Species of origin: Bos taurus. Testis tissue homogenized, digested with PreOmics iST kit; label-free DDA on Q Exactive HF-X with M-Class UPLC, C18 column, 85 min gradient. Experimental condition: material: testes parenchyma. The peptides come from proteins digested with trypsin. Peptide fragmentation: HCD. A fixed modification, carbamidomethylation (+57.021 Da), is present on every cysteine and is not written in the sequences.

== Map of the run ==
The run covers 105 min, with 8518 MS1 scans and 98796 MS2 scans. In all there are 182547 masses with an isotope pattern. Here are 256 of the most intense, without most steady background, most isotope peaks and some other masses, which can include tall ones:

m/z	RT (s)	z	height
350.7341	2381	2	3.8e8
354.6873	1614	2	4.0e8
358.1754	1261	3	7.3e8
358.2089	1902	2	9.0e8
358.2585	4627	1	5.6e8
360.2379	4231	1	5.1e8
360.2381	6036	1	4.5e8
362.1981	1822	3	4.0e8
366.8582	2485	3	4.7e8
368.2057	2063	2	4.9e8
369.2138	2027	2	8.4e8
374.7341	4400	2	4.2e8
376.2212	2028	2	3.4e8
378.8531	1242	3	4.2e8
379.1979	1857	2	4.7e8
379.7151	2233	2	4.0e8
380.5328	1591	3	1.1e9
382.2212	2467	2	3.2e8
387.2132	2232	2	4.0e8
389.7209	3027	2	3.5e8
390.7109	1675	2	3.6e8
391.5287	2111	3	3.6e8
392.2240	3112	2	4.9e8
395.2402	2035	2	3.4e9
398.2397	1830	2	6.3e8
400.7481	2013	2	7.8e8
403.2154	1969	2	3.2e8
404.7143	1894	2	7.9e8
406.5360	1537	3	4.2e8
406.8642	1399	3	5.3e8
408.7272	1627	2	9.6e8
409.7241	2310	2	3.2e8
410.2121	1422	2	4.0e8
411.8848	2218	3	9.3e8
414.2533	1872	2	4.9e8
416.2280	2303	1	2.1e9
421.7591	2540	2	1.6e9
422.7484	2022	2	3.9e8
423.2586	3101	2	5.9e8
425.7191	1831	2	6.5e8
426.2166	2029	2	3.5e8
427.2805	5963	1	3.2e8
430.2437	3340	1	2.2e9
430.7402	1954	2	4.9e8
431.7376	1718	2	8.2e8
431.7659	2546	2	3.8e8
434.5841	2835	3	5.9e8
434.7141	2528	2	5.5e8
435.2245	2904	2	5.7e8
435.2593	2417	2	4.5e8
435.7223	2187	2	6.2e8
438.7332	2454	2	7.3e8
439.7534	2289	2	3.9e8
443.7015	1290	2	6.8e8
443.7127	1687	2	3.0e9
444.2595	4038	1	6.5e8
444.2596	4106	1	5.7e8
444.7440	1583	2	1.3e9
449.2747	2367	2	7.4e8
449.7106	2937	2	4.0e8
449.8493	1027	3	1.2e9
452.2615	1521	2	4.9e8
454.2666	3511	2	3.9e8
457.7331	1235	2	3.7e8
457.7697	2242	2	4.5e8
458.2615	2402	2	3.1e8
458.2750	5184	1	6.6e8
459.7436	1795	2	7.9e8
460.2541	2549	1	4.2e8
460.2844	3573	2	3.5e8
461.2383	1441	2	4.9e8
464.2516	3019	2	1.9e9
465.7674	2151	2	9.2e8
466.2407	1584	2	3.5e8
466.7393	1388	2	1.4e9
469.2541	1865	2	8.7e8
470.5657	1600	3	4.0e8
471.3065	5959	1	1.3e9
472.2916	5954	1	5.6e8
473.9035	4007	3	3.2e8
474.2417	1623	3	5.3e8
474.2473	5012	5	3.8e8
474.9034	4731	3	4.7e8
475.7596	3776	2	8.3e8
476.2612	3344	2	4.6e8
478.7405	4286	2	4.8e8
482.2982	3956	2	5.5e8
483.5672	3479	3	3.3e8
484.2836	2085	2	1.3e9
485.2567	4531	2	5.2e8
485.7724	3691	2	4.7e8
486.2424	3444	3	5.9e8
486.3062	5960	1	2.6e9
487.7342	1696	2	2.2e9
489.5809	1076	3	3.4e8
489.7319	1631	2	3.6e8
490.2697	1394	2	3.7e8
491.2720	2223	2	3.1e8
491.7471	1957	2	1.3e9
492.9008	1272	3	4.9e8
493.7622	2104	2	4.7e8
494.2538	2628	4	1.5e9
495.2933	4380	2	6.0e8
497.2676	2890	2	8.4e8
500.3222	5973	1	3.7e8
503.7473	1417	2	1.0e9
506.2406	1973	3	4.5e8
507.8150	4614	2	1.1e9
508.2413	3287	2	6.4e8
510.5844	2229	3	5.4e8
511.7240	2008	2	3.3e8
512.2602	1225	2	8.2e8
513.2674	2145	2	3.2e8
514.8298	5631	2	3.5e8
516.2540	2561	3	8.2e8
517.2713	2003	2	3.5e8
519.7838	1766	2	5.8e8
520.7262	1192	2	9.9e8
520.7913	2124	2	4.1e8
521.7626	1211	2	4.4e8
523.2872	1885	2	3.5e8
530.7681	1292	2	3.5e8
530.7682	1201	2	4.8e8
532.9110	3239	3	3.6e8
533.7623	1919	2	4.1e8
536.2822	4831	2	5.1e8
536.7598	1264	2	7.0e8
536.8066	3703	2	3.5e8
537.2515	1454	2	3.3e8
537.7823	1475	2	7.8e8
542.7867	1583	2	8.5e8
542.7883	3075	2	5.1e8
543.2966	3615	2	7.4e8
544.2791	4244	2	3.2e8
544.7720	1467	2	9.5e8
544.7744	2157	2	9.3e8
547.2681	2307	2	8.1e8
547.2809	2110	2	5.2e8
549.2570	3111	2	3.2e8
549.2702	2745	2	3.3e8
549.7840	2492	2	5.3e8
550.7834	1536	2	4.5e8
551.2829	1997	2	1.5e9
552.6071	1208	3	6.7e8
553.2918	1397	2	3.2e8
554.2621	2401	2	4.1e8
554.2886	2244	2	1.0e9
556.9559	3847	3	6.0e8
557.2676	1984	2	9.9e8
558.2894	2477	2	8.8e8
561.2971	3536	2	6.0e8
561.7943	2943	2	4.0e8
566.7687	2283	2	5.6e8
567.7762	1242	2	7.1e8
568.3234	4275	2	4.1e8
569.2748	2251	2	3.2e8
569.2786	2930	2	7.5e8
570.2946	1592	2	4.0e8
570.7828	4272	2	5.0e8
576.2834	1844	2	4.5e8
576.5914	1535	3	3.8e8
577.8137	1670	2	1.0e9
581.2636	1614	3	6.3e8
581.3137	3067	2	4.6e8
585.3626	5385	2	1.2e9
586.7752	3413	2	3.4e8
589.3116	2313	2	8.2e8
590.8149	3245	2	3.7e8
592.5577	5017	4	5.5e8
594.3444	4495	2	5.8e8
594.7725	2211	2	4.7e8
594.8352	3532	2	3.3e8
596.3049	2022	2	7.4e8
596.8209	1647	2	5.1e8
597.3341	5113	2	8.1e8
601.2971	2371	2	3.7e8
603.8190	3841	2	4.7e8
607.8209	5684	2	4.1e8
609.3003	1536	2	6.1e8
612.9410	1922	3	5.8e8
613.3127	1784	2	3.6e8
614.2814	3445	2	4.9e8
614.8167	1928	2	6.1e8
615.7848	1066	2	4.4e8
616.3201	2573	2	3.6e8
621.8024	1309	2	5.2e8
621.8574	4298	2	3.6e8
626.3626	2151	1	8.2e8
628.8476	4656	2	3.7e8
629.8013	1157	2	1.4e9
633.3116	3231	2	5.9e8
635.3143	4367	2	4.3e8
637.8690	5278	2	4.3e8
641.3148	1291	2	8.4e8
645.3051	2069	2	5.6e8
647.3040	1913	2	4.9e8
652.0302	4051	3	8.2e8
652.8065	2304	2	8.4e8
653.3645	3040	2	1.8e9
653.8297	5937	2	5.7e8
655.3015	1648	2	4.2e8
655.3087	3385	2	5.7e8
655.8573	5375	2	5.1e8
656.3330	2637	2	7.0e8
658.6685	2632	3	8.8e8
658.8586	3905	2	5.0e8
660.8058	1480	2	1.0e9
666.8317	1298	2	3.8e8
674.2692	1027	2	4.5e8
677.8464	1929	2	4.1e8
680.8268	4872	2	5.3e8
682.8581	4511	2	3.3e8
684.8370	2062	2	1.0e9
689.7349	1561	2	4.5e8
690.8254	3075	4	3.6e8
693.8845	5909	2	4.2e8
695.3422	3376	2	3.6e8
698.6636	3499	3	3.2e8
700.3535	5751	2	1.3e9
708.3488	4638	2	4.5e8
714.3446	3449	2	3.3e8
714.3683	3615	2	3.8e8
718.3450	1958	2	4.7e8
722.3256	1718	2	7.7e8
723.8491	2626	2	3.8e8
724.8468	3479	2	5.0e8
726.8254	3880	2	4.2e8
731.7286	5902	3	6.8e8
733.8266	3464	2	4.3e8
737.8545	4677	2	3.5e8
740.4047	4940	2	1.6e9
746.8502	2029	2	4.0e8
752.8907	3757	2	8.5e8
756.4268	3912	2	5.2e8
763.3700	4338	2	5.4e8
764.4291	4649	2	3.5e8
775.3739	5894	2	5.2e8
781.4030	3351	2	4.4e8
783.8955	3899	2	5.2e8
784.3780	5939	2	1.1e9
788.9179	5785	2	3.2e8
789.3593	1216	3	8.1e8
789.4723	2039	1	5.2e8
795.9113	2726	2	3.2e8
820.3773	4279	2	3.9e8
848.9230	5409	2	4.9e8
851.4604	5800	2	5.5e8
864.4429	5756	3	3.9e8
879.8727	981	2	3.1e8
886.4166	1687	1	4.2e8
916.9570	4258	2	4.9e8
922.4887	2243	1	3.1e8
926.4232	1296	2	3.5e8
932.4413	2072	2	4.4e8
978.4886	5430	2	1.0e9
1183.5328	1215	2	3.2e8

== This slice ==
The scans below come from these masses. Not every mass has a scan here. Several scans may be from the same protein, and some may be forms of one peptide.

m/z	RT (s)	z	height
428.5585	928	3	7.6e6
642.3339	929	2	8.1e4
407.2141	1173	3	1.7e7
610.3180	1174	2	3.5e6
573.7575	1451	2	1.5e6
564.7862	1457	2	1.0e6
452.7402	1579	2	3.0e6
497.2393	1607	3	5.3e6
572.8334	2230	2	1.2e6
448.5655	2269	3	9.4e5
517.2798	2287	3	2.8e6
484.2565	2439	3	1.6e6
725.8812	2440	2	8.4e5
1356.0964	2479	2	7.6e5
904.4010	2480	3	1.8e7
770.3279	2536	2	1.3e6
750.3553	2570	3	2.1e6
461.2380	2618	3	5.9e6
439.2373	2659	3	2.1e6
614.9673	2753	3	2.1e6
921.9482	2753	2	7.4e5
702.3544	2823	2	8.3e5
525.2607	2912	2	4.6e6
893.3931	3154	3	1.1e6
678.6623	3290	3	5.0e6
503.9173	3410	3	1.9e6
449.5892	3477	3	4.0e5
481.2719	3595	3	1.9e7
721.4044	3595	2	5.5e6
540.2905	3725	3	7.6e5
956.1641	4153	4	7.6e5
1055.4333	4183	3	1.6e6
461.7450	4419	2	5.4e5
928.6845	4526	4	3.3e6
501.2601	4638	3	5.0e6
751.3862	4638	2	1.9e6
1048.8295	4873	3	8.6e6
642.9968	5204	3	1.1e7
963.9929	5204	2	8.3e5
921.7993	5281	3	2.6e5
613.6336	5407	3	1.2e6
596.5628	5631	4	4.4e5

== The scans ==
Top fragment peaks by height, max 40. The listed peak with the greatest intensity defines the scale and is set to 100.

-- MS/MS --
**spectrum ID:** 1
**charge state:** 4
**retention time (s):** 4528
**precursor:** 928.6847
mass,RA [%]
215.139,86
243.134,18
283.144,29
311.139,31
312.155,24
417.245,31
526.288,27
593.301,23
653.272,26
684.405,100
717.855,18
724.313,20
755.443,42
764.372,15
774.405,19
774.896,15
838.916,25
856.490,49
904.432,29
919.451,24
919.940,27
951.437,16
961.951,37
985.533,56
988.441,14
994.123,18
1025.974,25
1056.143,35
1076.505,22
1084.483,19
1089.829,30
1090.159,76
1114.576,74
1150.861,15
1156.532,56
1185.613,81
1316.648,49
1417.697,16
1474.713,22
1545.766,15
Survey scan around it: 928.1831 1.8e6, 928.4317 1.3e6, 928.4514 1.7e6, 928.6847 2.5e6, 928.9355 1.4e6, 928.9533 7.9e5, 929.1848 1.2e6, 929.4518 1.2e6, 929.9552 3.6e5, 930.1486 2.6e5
Match: EISLTWQRN[Deamidated]GEDQTQDMELVETRPSGDGNFQK via the M+2 peak (40%); else EISLTWQRNGEDQTQDMELVETRPSGDGNFQK via the M+3 peak (40%); else EISLTWQRNGEDQ[Deamidated]TQDMELVETRPSGDGNFQK via the M+2 peak (5%)
Either deamidation, or the instrument picked a heavier isotope.
Protein: MHC class I molecule (D18.2, Q95394)
Peak assignments, taking the likeliest candidate:
215.139	a2
243.134	b2
312.155	b3-H2O
526.288	b5-H2O
593.301	y5
717.855	y13^2
774.405	y14^2
838.916	y15^2
904.432	y16^2
951.437	y25^3
961.951	y17^2
994.123	y26^3
1025.974	y18^2
1056.143	y27^3
1076.505	y19^2
1089.829	y28^3
1090.159	y28^3 isotope
1156.532	y30^3

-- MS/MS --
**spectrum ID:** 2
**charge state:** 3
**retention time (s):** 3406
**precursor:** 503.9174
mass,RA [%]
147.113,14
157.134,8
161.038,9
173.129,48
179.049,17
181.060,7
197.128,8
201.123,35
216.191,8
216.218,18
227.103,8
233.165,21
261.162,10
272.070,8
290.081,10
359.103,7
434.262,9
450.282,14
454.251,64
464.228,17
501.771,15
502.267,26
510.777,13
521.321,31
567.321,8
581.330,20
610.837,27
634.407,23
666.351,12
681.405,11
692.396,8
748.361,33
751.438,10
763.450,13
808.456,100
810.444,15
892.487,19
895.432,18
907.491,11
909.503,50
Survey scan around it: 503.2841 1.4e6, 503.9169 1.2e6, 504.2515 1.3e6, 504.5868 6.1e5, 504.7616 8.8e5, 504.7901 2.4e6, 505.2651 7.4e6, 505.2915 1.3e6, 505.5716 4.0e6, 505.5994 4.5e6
Match: CQ[Deamidated]SLQEELAFRK (99%)
Protein: Lamin-B2 (LMNB2, F1MJI7)
Peak assignments:
147.113	y1
261.162	y4^2
272.070	b2-H2O
290.081	b2
359.103	b3-H2O
450.282	y3
501.771	y8-H2O^2
502.267	y8-NH3^2
510.777	y8^2
521.321	y4
567.321	y9^2
610.837	y10^2
634.407	y5
666.351	y11-H2O^2
763.450	y6
892.487	y7

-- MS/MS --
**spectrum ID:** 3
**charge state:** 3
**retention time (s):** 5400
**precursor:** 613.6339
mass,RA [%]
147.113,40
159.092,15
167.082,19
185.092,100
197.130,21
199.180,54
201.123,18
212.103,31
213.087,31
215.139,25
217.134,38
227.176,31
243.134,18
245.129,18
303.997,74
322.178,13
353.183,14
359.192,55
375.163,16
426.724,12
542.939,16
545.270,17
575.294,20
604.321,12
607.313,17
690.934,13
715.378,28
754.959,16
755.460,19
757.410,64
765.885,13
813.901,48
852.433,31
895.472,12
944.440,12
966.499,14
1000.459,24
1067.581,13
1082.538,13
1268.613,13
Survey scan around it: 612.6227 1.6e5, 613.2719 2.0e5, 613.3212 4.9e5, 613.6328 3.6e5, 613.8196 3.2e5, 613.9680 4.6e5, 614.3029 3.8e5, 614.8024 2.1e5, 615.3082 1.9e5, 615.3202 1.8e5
Match: DPPNYWTIHGLWPDK (90%)
Protein: RNASET2 protein (RNASET2, Q0III8)
Peak assignments:
147.113	y1
159.092	W immonium
185.092	a2
213.087	b2
359.192	y3
375.163	int. PNY
426.724	y7^2
542.939	y13^3
545.270	y4
575.294	y14^3
715.378	y6
813.901	y13^2
852.433	y7

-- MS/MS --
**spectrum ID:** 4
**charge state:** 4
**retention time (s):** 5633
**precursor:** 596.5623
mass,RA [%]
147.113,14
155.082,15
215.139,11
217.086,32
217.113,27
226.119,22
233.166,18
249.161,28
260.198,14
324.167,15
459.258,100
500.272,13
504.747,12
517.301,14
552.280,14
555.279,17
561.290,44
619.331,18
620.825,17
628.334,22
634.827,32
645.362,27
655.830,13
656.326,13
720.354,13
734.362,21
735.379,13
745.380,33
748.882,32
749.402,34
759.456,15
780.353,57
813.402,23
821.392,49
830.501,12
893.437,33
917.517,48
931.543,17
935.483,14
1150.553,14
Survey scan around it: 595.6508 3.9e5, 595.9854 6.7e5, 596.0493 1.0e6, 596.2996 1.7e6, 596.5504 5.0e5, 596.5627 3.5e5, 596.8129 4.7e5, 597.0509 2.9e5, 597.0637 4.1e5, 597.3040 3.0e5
Match: SVHLDGDRQLFLDELQQELK (99%)
Protein: HAUS augmin like complex subunit 8 (HAUS8, Q0II23)
Peak assignments:
147.113	y1
260.198	y2
324.167	b3
500.272	y4-NH3
504.747	b9^2
517.301	y4
552.280	b5
561.290	b10^2
628.334	y5-NH3
634.827	b11^2
645.362	y5
748.882	b13^2
813.402	b14^2

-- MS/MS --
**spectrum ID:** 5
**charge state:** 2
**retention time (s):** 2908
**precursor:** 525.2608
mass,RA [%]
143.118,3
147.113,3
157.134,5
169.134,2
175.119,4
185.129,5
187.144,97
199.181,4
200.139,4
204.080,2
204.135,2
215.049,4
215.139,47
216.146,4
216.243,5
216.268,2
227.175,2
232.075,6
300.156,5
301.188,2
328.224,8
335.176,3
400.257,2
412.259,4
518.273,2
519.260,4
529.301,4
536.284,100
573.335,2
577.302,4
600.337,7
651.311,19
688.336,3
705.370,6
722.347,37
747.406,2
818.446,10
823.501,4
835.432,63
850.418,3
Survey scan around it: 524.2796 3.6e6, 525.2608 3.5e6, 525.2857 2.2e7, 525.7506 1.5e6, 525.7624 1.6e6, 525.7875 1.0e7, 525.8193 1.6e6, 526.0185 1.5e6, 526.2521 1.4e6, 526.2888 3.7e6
Match: ACLQIEMGK (90%)
Protein: Lamin-B2 (LMNB2, F1MJI7)
Peak assignments:
147.113	y1
204.080	a2
204.135	y2
232.075	b2
335.176	y3
577.302	y5
688.336	y6-NH3
818.446	y7
Probably mixed in: TLLADPTYR, charge 2, m/z 525.29; its peaks: y1 175.119, b2 215.139, b3 328.224, y4 536.284, y5 651.311, y6 722.347, y7 835.432

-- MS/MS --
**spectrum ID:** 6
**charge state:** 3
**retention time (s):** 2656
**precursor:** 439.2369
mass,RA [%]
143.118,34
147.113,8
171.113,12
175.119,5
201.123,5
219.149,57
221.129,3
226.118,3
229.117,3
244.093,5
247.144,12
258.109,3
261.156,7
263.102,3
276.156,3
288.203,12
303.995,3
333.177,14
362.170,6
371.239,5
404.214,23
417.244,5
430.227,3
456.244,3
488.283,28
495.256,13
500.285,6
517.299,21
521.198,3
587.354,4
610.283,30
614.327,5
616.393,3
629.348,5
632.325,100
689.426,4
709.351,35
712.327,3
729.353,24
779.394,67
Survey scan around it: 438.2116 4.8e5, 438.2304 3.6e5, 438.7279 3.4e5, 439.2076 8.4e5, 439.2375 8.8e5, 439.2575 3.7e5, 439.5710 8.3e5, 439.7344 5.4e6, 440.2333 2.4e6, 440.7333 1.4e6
Match: RTLENDVAELR (99%)
Protein: Lamin-B2 (LMNB2, F1MJI7)
Peak assignments:
175.119	y1
288.203	y2
371.239	b3
417.244	y3
488.283	y4
500.285	b4
587.354	y5
614.327	b5
712.327	b6-NH3
729.353	b6
Probably mixed in: VFDIAGEK, charge 2, m/z 439.73; its peaks: y1 147.113, b2 247.144, y2 276.156, y3 333.177, b3 362.170, y4 404.214, y5 517.299, y6 632.325, y7 779.394

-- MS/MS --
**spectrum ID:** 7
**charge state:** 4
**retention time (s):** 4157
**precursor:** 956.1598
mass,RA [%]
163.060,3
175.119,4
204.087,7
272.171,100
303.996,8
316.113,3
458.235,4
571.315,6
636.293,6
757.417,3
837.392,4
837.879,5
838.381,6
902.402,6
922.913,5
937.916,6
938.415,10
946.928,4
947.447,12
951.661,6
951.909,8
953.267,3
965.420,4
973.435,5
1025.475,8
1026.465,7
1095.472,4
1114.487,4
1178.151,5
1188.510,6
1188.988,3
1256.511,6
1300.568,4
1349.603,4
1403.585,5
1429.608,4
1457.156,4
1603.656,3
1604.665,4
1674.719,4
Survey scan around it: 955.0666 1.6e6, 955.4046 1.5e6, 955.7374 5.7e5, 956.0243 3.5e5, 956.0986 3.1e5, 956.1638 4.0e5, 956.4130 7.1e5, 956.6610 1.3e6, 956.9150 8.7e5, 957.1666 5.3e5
Match: QSSVVRETEN[Deamidated]GEEGEDEAAEFGEEDLFHQQGDPR (75%)
Protein: Lamin-B2 (LMNB2, F1MJI7), if the peptide is right
Peak assignments:
175.119	y1
272.171	y2
316.113	int. GEE
837.392	y7
837.879	y14^2
838.381	y14^2 isotope
902.402	y15^2
937.916	y16^2
938.415	y16^2 isotope
951.661	parent-H2O^4
951.909	parent-NH3^4
973.435	y17^2
1095.472	y19^2
1114.487	b10-NH3
1188.510	y21^2
1300.568	b12-NH3
1429.608	b13-NH3

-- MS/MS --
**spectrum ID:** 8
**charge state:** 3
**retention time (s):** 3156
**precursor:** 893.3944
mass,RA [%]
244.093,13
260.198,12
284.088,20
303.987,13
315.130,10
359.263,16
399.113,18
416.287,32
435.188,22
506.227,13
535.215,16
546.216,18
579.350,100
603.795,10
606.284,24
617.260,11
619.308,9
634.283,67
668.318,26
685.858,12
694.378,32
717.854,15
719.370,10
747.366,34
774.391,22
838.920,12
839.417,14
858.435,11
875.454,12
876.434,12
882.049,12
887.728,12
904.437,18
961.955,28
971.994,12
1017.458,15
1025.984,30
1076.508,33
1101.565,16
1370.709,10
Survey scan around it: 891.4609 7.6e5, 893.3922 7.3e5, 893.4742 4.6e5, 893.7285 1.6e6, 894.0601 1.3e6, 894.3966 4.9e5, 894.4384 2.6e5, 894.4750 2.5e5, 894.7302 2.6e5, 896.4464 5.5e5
Match: N[Ammonia-loss]GEDQTQDMELVETRPSGDGNFQK (40%)
Protein: MHC class I molecule (D18.2, Q95394), if the peptide is right
Peak assignments:
284.088	b3
399.113	b4
603.795	y11^2
668.318	y12^2
717.854	y13^2
774.391	y14^2
838.920	y15^2
839.417	y15^2 isotope
887.728	parent-NH3^3
904.437	y16^2
961.955	y17^2
1017.458	y18-NH3^2
1025.984	y18^2
1076.508	y19^2

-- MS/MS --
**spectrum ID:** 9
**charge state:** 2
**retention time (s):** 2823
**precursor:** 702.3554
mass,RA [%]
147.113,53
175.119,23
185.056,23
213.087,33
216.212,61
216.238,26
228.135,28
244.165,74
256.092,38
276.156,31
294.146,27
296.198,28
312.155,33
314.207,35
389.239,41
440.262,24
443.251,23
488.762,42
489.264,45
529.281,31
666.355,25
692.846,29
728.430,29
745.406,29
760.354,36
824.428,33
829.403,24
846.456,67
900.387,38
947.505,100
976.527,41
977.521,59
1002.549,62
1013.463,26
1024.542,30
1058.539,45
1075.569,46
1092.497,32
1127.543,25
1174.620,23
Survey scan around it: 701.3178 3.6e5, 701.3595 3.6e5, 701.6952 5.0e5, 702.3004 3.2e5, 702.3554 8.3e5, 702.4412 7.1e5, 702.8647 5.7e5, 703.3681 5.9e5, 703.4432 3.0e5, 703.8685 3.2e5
Match: DSAQGSDVSLTVPK (60%)
Protein: MHC class I molecule (D18.2, Q95394), if the peptide is right
Peak assignments:
147.113	y1
185.056	b2-H2O
244.165	y2
256.092	b3-H2O
1002.549	y10

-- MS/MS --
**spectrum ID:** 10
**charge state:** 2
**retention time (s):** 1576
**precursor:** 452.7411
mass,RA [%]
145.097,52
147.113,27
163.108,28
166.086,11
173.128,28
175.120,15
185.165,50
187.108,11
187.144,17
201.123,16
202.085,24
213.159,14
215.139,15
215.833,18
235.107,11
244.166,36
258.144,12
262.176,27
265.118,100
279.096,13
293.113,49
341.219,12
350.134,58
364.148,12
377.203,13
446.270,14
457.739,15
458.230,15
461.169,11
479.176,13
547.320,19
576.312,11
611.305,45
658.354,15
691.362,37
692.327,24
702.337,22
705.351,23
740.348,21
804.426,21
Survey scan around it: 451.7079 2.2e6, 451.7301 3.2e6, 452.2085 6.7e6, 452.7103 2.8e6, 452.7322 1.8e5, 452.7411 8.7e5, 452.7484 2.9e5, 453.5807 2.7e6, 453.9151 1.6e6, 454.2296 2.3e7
Match: IVVDSESR (35%); else LVEVDSSR (15%); else EEVTGTLR (10%)
Different peptides fit this precursor.
Protein: RNA-binding protein 26 (RBM26, A0A3Q1MNU7), if the peptide is right
Peak assignments, taking the likeliest candidate:
175.120	y1
185.165	a2
213.159	b2
692.327	y6

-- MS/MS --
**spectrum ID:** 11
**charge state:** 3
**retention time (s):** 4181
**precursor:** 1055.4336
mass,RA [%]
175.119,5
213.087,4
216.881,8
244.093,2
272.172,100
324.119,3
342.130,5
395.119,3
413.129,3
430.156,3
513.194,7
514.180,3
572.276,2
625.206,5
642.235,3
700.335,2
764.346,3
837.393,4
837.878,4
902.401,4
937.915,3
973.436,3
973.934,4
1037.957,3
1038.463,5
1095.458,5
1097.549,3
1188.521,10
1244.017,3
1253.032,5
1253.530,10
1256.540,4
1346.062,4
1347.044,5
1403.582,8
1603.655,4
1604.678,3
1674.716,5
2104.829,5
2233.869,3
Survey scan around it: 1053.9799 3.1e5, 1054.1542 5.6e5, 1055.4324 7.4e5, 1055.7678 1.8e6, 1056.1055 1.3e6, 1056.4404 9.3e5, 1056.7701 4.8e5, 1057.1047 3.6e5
Match: ETENGEEGEDEAAEFGEEDLFHQQGDPR (99%)
Protein: Lamin-B2 (LMNB2, F1MJI7)
Peak assignments:
175.119	y1
213.087	b2-H2O
244.093	int. EN
272.172	y2
342.130	b3-H2O
430.156	int. ENGE
513.194	b5-H2O
514.180	b5-NH3
572.276	y5
642.235	b6-H2O
700.335	y6
764.346	y13^2
837.393	y7
837.878	y14^2
902.401	y15^2
937.915	y16^2
973.436	y17^2
973.934	y17^2 isotope
1037.957	y18^2
1038.463	y18^2 isotope
1095.458	y19^2
1097.549	y9
1244.017	y22-H2O^2
1253.032	y22^2
1253.530	y22^2 isotope
1346.062	y24^2

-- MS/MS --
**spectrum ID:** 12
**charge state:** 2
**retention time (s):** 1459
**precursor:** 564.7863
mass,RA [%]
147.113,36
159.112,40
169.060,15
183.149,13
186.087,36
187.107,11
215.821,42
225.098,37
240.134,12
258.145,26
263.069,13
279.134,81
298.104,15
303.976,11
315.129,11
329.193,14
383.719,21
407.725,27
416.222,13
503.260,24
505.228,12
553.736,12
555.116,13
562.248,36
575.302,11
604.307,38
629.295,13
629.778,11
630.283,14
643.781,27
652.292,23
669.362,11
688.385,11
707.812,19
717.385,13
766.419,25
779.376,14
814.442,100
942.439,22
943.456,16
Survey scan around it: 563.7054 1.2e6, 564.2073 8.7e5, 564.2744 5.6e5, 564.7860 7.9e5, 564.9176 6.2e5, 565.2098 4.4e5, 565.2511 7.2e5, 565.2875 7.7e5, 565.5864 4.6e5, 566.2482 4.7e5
Match: ANEPLTSSPGR (99%)
Protein: DNA replication licensing factor MCM2 (MCM2, A0A3Q1LHC9)
Peak assignments:
169.060	b2-NH3
186.087	b2
298.104	b3-NH3
315.129	b3
329.193	y3
407.725	y8^2
416.222	y4
503.260	y5
604.307	y6
717.385	y7
814.442	y8

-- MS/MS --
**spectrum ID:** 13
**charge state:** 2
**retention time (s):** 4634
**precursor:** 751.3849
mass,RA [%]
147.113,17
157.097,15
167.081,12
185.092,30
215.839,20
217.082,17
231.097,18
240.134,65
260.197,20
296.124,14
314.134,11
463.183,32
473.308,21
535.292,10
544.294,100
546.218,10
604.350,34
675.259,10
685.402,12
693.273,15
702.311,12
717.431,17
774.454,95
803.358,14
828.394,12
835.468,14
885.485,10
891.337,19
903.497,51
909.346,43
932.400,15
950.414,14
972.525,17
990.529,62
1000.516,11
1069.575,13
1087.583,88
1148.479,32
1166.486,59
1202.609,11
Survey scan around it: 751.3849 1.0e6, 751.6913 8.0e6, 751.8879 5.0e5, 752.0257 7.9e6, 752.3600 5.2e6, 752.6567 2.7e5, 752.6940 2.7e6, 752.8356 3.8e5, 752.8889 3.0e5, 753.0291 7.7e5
Match: TELDAHFESLLAR (90%)
Protein: Endophilin-B2 (SH3GLB2, Q08DK5)
Peak assignments:
231.097	b2
835.468	y7
972.525	y8
Probably mixed in: EKPSYDTETDPSEGLMNVLK, charge 3, m/z 751.69; its peaks: y1 147.113, y2 260.197, y4 473.308, y5 604.350, y6 717.431, y7 774.454, y8 903.497, b8 950.414, y9 990.529, y10 1087.583, b10 1166.486, y11 1202.609

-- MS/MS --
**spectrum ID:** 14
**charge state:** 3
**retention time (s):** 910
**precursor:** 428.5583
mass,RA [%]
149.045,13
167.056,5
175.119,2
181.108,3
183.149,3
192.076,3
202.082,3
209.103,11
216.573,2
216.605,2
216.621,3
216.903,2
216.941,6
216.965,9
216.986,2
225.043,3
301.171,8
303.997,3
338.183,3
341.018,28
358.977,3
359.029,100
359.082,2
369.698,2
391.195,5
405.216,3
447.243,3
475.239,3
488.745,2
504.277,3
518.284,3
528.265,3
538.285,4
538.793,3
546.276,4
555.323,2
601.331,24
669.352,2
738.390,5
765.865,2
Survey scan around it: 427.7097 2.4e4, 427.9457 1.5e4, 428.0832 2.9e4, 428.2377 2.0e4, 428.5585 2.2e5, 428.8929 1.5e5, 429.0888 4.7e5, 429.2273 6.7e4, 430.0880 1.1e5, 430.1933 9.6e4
Match: AHVTHHPISER (99%)
Protein: MHC class I molecule (D18.2, Q95394)
Peak assignments:
175.119	y1
181.108	a2
209.103	b2
301.171	y5^2
338.183	int. HVT
369.698	y6^2
391.195	y3
447.243	b8^2
475.239	int. HVTH
488.745	y8^2
504.277	y4
518.284	a5
528.265	b5-H2O
538.285	y9^2
546.276	b5
601.331	y5
738.390	y6

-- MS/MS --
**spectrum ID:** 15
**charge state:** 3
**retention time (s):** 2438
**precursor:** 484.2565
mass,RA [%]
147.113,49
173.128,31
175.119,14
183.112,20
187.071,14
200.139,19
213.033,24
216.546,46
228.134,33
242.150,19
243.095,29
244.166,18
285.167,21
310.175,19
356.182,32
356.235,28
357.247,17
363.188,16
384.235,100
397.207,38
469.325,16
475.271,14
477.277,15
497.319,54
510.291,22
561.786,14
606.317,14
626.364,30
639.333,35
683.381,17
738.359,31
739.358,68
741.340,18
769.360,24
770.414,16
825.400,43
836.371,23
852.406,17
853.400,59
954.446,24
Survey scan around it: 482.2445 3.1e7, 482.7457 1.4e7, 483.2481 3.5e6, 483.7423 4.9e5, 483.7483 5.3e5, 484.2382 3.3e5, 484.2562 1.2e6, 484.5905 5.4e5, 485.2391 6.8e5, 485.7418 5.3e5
Match: RQVLEGEEISYK (99%)
Protein: Lamin-B2 (LMNB2, F1MJI7)
Peak assignments:
147.113	y1
187.071	int. EG
200.139	int. QV-CO
228.134	int. QV
285.167	b2
310.175	y2
384.235	b3
397.207	y3
469.325	a4
497.319	b4
510.291	y4
626.364	b5
639.333	y5
683.381	b6
825.400	y7
954.446	y8

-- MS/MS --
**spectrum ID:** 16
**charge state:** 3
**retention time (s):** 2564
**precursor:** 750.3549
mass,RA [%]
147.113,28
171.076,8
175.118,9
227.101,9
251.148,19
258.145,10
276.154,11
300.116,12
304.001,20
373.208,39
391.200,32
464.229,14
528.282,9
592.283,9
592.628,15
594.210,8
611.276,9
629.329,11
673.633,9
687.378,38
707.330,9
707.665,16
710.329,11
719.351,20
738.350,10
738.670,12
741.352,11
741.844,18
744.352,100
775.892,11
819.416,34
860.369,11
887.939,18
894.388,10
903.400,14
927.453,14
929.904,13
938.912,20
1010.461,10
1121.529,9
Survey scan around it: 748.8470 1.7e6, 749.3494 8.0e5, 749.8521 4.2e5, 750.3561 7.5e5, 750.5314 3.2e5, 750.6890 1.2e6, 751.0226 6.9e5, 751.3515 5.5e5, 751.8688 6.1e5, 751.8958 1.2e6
Match: ESEEHSLWERPQEPAAPEK (99%)
Protein: Cancer/testis antigen family 147, member B1 (CT47B1, A0A3Q1LJC7)
Peak assignments:
147.113	y1
227.101	int. EP
258.145	y5^2
276.154	y2
373.208	y3
594.210	b5-H2O
707.330	y18^3
707.665	y18^3 isotope
719.351	y12^2
744.352	parent-H2O^3
775.892	y13^2
819.416	y14^2
887.939	y15^2
894.388	b15-H2O^2
903.400	b15^2
929.904	b16-H2O^2
938.912	b16^2

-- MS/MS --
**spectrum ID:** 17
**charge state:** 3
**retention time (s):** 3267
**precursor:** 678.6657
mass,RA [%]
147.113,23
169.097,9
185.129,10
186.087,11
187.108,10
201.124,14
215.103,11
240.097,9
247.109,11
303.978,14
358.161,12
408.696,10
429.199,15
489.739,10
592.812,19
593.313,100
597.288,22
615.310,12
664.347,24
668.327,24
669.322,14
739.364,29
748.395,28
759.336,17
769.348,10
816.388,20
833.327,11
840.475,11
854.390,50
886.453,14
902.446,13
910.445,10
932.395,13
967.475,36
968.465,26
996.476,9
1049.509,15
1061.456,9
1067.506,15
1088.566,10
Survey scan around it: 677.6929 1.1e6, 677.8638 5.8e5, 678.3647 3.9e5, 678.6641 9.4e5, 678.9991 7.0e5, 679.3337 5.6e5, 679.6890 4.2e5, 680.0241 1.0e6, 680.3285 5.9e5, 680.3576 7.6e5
Match: VDQSLHTNTALDAASEYAK (90%)
Protein: Neurolysin, mitochondrial (NLN, A2VDQ5)
Peak assignments:
147.113	y1
185.129	int. AL
187.108	a2
201.124	y2-NH3
215.103	b2
489.739	b9-H2O^2
597.288	y5
668.327	y6
669.322	y13-NH3^2
739.364	y7
854.390	y8
910.445	y17^2
967.475	y9
996.476	b9
1049.509	b10-H2O
1067.506	b10

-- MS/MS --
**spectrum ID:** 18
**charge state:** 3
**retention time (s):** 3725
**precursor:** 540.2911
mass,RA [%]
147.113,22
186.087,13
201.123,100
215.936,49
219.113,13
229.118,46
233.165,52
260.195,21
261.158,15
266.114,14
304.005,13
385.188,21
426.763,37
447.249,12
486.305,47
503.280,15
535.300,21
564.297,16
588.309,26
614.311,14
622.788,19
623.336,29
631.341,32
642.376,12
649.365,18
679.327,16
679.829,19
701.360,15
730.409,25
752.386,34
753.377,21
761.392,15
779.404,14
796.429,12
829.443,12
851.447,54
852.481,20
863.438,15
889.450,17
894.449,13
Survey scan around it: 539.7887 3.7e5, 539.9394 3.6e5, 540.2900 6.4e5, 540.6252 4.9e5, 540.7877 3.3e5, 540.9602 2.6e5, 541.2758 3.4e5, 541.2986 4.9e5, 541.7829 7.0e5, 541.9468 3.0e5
Match: NGLHLPEQVQNEIK (99%)
Protein: Neurolysin, mitochondrial (NLN, A2VDQ5)
Peak assignments:
147.113	y1
260.195	y2
503.280	y4
535.300	b5
614.311	y5-NH3
631.341	y5
730.409	y6
761.392	b7
889.450	b8

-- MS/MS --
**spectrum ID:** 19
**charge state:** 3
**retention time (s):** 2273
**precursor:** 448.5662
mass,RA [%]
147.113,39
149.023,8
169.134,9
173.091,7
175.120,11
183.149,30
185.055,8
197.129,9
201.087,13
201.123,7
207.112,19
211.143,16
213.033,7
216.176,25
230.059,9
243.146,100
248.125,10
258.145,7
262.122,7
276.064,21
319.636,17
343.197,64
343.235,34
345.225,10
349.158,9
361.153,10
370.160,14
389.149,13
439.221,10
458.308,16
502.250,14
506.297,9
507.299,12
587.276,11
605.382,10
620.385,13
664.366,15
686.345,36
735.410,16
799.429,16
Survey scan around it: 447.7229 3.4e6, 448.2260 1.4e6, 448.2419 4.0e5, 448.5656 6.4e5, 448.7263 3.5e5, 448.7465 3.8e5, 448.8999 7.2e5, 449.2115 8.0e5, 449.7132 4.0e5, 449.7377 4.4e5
Match: NRDHDTFLAVR (90%)
Peak assignments:
175.120	y1
262.122	b4^2
319.636	b5^2
345.225	y3
361.153	b6-H2O^2
370.160	b6^2
458.308	y4
605.382	y5

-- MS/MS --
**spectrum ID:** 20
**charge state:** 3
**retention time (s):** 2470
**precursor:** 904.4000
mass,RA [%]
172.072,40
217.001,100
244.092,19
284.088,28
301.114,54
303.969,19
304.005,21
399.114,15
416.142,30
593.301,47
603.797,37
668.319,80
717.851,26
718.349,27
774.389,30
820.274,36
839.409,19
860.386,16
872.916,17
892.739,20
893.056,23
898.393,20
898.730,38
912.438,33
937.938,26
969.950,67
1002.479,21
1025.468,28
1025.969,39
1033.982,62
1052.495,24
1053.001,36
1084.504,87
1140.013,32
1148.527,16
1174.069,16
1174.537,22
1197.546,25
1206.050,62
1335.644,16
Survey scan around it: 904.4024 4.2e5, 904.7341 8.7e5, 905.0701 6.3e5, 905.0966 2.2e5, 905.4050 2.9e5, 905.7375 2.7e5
Match: NGEDQTQDM[Oxidation]ELVETRPSGDGNFQK (99%)
Protein: MHC class I molecule (D18.2, Q95394)
Peak assignments:
172.072	b2
244.092	int. DQ
284.088	b3-NH3
301.114	b3
399.114	b4-NH3
416.142	b4
593.301	y5
603.797	y11^2
668.319	y12^2
717.851	y13^2
718.349	y13^2 isotope
774.389	y14^2
898.393	parent-H2O^3
898.730	parent-NH3^3
912.438	y16^2
969.950	y17^2
1025.468	y18-NH3^2
1025.969	y18-NH3^2 isotope
1033.982	y18^2
1052.495	y19-CH4SO^2
1053.001	y19-CH4SO^2 isotope
1084.504	y19^2
1140.013	y20-NH3^2
1148.527	y20^2
1197.546	y21-NH3^2
1206.050	y21^2
1335.644	y12

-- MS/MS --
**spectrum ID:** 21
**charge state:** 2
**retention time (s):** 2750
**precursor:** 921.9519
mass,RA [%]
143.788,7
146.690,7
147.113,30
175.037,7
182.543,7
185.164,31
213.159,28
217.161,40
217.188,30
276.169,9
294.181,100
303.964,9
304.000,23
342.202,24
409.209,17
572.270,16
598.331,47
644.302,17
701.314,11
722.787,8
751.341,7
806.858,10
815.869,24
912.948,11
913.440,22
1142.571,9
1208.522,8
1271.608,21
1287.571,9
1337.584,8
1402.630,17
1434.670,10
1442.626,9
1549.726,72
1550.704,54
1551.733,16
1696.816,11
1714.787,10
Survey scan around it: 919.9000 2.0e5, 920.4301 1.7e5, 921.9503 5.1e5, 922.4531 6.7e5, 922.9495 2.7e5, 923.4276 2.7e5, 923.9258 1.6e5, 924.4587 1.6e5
Match: LVEVDSSRQQEYDFK (99%)
Protein: Lamin-B2 (LMNB2, F1MJI7)
Peak assignments:
147.113	y1
185.164	a2
213.159	b2
276.169	y2-H2O
294.181	y2
342.202	b3
409.209	y3
572.270	y4
644.302	y10^2
701.314	y5
751.341	y12^2
806.858	y13-H2O^2
815.869	y13^2
912.948	parent-H2O^2
913.440	parent-NH3^2
1142.571	b10
1271.608	b11
1287.571	y10
1402.630	y11
1434.670	b12
1549.726	b13

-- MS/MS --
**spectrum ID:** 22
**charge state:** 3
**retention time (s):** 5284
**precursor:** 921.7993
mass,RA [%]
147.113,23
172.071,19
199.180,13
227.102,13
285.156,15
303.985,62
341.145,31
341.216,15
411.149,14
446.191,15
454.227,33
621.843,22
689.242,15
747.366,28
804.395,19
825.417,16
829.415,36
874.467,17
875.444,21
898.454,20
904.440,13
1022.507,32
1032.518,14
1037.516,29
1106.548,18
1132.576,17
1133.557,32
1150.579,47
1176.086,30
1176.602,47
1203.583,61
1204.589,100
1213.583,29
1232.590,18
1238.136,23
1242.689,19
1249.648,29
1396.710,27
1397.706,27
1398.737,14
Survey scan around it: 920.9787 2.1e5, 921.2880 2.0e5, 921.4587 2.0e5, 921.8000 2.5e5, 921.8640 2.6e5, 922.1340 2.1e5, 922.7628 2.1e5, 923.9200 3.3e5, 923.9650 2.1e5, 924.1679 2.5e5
Match: GNLQSTLLEGHDTALSDLDLSAIHDK (90%)
Protein: HAUS augmin like complex subunit 8 (HAUS8, Q0II23)
Peak assignments:
147.113	y1
172.071	b2
285.156	b3
898.454	y8
904.440	y17^2
1132.576	y21^2
1133.557	b11-NH3
1150.579	b11
1176.086	y22^2
1213.583	y11
1397.706	y13

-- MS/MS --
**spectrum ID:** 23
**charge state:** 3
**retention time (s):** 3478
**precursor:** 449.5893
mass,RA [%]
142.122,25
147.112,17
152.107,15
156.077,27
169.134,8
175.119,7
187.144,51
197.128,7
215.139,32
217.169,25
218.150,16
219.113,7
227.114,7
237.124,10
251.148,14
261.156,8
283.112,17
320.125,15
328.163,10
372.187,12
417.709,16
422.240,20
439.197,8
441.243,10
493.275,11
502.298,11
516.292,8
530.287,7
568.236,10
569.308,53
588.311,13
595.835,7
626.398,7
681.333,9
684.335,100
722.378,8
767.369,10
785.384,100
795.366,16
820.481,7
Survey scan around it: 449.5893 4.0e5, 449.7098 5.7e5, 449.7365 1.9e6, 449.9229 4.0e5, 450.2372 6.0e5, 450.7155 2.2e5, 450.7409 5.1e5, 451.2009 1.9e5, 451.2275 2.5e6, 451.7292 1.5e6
Match: GVLEQGHLQLPR (90%)
Protein: Trinucleotide repeat-containing gene 6C protein (TNRC6C, A0AAA9SXM1)
Peak assignments:
175.119	y1
530.287	y9-H2O^2
595.835	y10^2
626.398	y5
820.481	y7

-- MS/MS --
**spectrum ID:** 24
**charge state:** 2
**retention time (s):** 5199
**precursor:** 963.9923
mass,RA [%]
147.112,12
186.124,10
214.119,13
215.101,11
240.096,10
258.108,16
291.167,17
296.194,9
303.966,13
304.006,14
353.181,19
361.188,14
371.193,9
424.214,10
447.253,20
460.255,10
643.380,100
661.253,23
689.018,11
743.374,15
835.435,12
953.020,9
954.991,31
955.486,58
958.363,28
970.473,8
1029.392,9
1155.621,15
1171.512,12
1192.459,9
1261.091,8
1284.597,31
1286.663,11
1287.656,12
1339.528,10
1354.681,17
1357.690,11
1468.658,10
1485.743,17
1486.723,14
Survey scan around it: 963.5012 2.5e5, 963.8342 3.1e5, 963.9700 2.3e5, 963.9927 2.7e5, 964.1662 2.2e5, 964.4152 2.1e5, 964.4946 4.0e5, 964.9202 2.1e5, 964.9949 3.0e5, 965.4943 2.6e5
Match: EQLAQAMFDHIPVGVGSK (99%)
Protein: RNA-splicing ligase RtcB homolog (RTCB, Q5E9T9)
Peak assignments:
147.112	y1
214.119	int. GVG
240.096	b2-H2O
258.108	b2
291.167	y3
353.181	b3-H2O
371.193	b3
424.214	b4-H2O
447.253	y5
643.380	y7
743.374	y14^2
835.435	y16^2
954.991	parent-H2O^2
955.486	parent-NH3^2
1155.621	y11
1171.512	b10
1284.597	b11
1286.663	y12
1287.656	y12 isotope
1357.690	y13
1485.743	y14

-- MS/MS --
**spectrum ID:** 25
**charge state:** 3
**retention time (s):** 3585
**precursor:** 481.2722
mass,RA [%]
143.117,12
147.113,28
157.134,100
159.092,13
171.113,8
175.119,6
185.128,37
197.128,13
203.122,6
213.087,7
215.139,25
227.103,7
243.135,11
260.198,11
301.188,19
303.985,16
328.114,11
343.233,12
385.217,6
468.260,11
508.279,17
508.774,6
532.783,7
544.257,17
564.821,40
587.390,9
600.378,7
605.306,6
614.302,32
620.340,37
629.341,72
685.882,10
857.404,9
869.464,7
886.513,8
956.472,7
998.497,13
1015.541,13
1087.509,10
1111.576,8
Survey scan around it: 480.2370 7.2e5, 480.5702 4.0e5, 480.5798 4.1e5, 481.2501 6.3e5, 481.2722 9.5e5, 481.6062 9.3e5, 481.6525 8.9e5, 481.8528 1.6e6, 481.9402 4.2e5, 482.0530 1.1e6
Match: ALELENDRLQLK (99%)
Protein: Lamin-B2 (LMNB2, F1MJI7)
Peak assignments:
147.113	y1
157.134	a2
185.128	b2
215.139	int. LE-CO
243.135	int. LE
260.198	y2
385.217	int. DRL
508.279	y8^2
564.821	y9^2
620.340	y10-H2O^2
629.341	y10^2
685.882	y11^2
886.513	y7
1015.541	y8

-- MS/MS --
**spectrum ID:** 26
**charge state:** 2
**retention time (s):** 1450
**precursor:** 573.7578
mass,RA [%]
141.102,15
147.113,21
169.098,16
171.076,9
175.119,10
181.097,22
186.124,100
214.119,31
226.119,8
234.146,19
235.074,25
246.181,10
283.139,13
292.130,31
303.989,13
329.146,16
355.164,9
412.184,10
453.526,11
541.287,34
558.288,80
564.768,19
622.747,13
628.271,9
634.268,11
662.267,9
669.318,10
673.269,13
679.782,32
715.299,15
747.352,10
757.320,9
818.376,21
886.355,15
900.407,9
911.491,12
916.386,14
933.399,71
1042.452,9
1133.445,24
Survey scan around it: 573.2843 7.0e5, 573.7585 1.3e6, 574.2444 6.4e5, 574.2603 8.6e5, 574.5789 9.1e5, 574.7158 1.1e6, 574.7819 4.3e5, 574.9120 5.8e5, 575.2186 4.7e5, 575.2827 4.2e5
Match: NVDMEPGQEK (90%)
Protein: P antigen family, member 4 (Prostate associated) (PAGE4, A2VDY9)
Peak assignments:
147.113	y1
186.124	a2
214.119	b2
283.139	int. PGQ
329.146	b3
412.184	int. EPGQ
558.288	y5
669.318	y6-H2O
818.376	y7
933.399	y8

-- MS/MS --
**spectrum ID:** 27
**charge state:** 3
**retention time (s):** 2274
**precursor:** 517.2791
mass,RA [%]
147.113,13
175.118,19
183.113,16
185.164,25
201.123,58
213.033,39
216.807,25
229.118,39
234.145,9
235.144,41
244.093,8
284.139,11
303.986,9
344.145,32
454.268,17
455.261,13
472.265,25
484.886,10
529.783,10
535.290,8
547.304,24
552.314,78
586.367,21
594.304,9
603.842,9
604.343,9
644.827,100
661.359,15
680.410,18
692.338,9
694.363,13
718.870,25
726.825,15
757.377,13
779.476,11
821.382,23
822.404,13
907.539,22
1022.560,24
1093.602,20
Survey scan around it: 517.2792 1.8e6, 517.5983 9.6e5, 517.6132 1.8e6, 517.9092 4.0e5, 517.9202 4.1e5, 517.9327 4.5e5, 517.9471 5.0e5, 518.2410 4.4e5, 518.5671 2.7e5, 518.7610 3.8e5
Match: IDDIADGAVKPPPNK (99%)
Protein: Hepatoma-derived growth factor-related protein 2 (HDGFL2, F1MT65)
Peak assignments:
147.113	y1
201.123	a2
229.118	b2
244.093	int. ADG
344.145	b3
454.268	y9^2
455.261	y4
535.290	y5-NH3
547.304	y11^2
552.314	y5
603.842	y12^2
604.343	y12^2 isotope
661.359	y13^2
680.410	y6
718.870	y14^2
779.476	y7
907.539	y9
1022.560	y10
1093.602	y11

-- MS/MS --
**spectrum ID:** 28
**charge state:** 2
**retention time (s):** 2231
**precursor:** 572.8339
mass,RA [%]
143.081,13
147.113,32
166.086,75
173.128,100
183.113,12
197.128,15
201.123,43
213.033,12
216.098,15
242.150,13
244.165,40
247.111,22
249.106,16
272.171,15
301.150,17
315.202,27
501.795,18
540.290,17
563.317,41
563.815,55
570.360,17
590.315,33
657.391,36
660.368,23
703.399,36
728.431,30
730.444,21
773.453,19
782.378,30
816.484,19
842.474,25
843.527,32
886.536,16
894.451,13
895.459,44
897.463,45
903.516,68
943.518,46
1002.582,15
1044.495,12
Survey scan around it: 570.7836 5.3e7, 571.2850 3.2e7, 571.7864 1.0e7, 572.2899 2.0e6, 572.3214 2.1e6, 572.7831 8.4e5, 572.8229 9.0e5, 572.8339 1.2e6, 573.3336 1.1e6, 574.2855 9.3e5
Match: AAVSLLGEEKK (99%)
Protein: Receptor expression-enhancing protein 5 (REEP5, Q29RM3)
Peak assignments:
143.081	b2
147.113	y1
242.150	b3
501.795	y9^2
590.315	y5
703.399	y6
816.484	y7
903.516	y8
1002.582	y9

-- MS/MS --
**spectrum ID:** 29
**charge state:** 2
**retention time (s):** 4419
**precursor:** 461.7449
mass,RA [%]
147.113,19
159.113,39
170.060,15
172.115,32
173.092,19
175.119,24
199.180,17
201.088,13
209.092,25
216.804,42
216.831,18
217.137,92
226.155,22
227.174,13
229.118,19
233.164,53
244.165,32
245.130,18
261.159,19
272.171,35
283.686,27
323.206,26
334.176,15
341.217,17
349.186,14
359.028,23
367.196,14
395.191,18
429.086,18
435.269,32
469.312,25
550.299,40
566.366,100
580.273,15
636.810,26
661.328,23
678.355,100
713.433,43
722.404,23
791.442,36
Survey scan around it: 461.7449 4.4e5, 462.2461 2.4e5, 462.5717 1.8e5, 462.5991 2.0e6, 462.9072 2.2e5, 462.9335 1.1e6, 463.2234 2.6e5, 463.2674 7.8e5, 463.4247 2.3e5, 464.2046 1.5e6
Match: MLQDLFR (99%)
Protein: 3-hydroxyisobutyryl-CoA hydrolase, mitochondrial (HIBCH, Q2HJ73)
Peak assignments:
175.119	y1
217.137	a2
245.130	b2
435.269	y3
550.299	y4
661.328	y5-NH3
678.355	y5
791.442	y6

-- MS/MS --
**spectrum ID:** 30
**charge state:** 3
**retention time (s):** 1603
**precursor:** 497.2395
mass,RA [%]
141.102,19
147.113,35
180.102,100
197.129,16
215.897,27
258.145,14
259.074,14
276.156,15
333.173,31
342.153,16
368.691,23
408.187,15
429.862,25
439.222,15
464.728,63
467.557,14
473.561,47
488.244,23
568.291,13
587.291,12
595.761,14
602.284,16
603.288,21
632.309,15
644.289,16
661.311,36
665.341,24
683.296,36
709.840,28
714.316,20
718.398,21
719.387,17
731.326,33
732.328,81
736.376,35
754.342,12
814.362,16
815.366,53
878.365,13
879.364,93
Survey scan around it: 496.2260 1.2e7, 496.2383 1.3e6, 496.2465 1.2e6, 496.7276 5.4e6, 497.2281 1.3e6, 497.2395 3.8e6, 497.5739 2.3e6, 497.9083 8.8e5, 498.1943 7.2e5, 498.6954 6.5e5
Match: APARPAGDAPDHSDL (90%)
Protein: Selenoprotein M (SELENOM, E1BKK9)
Peak assignments:
141.102	a2
342.153	y6^2
368.691	b8^2
473.561	y14^3
661.311	y13^2
683.296	y6
709.840	y14^2
736.376	b8
754.342	y7
Probably mixed in: IM[Oxidation]EYYEK, charge 2, m/z 496.23; its peaks: y1 147.113, y2 276.156, y3 439.222, y4 602.284, y5 731.326, y6 878.365

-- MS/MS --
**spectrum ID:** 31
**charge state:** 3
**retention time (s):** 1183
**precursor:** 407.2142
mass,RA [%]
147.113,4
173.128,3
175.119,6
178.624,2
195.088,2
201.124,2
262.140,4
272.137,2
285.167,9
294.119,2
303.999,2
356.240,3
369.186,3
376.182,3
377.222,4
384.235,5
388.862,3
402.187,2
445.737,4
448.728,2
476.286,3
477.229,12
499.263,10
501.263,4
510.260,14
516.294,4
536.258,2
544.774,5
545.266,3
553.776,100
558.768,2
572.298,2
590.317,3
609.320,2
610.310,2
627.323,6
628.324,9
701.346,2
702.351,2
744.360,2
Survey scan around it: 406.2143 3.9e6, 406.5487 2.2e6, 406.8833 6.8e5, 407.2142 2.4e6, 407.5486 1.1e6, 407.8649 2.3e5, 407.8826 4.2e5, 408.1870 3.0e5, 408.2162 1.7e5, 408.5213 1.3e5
Match: ISEREEVTTR (99%)
Protein: Lamin-B2 (LMNB2, F1MJI7)
Peak assignments:
173.128	a2
175.119	y1
201.124	b2
445.737	y7^2
476.286	y4
510.260	y8^2
544.774	y9-H2O^2
545.266	y9-NH3^2
553.776	y9^2
744.360	b6
Probably mixed in: RQVDQLTNDK, charge 3, m/z 406.21; its peaks: y1 147.113, y2 262.140, b2 285.167, y3 376.182, b3 384.235, y4 477.229, b4 499.263, y5 590.317, b5 627.323

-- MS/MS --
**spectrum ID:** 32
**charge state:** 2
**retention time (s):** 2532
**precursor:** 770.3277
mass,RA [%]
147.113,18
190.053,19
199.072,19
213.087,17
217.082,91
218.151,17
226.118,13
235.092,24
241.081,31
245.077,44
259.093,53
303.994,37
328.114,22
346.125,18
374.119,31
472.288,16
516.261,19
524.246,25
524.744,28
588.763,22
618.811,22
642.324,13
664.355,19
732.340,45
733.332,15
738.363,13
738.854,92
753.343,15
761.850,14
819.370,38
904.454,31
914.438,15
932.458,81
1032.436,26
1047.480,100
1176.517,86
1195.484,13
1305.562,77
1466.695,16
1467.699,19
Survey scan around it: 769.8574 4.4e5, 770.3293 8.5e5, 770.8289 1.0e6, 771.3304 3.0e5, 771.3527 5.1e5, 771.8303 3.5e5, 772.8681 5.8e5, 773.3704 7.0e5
Match: LRMDSESLDEEES (99%)
Protein: Hepatoma-derived growth factor-related protein 2 (HDGFL2, F1MT65)
Peak assignments:
217.082	y2-H2O
235.092	y2
241.081	int. EE-H2O
245.077	int. DE
259.093	int. EE
346.125	y3-H2O
374.119	int. DEE
516.261	b4
524.246	b9^2
524.744	b9^2 isotope
588.763	b10^2
732.340	b6
819.370	b7
904.454	a8
914.438	b8-H2O
932.458	b8
1047.480	b9
1176.517	b10
1305.562	b11

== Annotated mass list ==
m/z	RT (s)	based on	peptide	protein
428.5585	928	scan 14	AHVTHHPISER	D18.2
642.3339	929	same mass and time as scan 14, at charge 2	AHVTHHPISER	D18.2
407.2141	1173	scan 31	ISEREEVTTR	LMNB2
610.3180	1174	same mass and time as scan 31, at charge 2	ISEREEVTTR	LMNB2
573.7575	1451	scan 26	NVDMEPGQEK	PAGE4
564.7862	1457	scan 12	ANEPLTSSPGR	MCM2
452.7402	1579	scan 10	IVVDSESR (only a guess)	RBM26, if the peptide is right
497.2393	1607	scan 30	APARPAGDAPDHSDL	SELENOM
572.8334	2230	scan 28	AAVSLLGEEKK	REEP5
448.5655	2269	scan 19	NRDHDTFLAVR	-
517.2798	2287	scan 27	IDDIADGAVKPPPNK	HDGFL2
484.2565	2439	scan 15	RQVLEGEEISYK	LMNB2
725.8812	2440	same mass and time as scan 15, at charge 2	RQVLEGEEISYK	LMNB2
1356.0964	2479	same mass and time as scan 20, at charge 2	NGEDQTQDM[Oxidation]ELVETRPSGDGNFQK	D18.2
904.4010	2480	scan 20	NGEDQTQDM[Oxidation]ELVETRPSGDGNFQK	D18.2
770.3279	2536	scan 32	LRMDSESLDEEES	HDGFL2
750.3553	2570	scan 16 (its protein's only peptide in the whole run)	ESEEHSLWERPQEPAAPEK	CT47B1 (rests on one peptide)
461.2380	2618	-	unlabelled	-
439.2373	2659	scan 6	RTLENDVAELR	LMNB2
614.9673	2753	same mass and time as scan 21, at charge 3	LVEVDSSRQQEYDFK	LMNB2
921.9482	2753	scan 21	LVEVDSSRQQEYDFK	LMNB2
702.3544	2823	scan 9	DSAQGSDVSLTVPK (uncertain)	D18.2, if the peptide is right
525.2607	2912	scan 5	ACLQIEMGK	LMNB2
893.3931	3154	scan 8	N[Ammonia-loss]GEDQTQDMELVETRPSGDGNFQK (only a guess)	D18.2, if the peptide is right
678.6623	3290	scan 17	VDQSLHTNTALDAASEYAK	NLN
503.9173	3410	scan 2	CQ[Deamidated]SLQEELAFRK	LMNB2
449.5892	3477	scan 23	GVLEQGHLQLPR	TNRC6C
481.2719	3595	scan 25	ALELENDRLQLK	LMNB2
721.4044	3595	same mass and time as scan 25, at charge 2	ALELENDRLQLK	LMNB2
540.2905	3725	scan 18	NGLHLPEQVQNEIK	NLN
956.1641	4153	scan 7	QSSVVRETEN[Deamidated]GEEGEDEAAEFGEEDLFHQQGDPR (uncertain)	LMNB2, if the peptide is right
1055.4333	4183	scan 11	ETENGEEGEDEAAEFGEEDLFHQQGDPR	LMNB2
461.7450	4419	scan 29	MLQDLFR	HIBCH
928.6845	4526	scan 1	EISLTWQRN[Deamidated]GEDQTQDMELVETRPSGDGNFQK via the M+2 peak (uncertain)	D18.2
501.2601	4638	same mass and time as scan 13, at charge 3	TELDAHFESLLAR	SH3GLB2
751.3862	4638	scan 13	TELDAHFESLLAR	SH3GLB2
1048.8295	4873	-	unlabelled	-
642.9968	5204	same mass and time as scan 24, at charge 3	EQLAQAMFDHIPVGVGSK	RTCB
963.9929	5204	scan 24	EQLAQAMFDHIPVGVGSK	RTCB
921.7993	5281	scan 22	GNLQSTLLEGHDTALSDLDLSAIHDK	HAUS8
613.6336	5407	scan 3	DPPNYWTIHGLWPDK	RNASET2
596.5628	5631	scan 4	SVHLDGDRQLFLDELQQELK	HAUS8

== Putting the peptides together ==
- Scans 1, 14 and 20: 3 peptides of MHC class I molecule (D18.2, Q95394). These scans cover residues 211-221 and 236-267 of its 363 residues. Scans 8 and 9 may belong here too.
- Scans 2, 5, 6, 11, 15, 21, 25 and 31: 8 peptides of Lamin-B2 (LMNB2, F1MJI7). These scans cover residues 70-91, 119-127, 175-185, 216-227, 245-259, 512-523 and 592-619 of its 628 residues. Scan 7 may belong here too.
- Scans 4 and 22: 2 peptides of HAUS augmin like complex subunit 8 (HAUS8, Q0II23). These scans cover residues 23-48 and 188-207 of its 308 residues.
- Scans 17 and 18: 2 peptides of Neurolysin, mitochondrial (NLN, A2VDQ5). These scans cover residues 176-189 and 584-602 of its 704 residues.
- Scans 27 and 32: 2 peptides of Hepatoma-derived growth factor-related protein 2 (HDGFL2, F1MT65). These scans cover residues 25-39 and 661-673 of its 673 residues.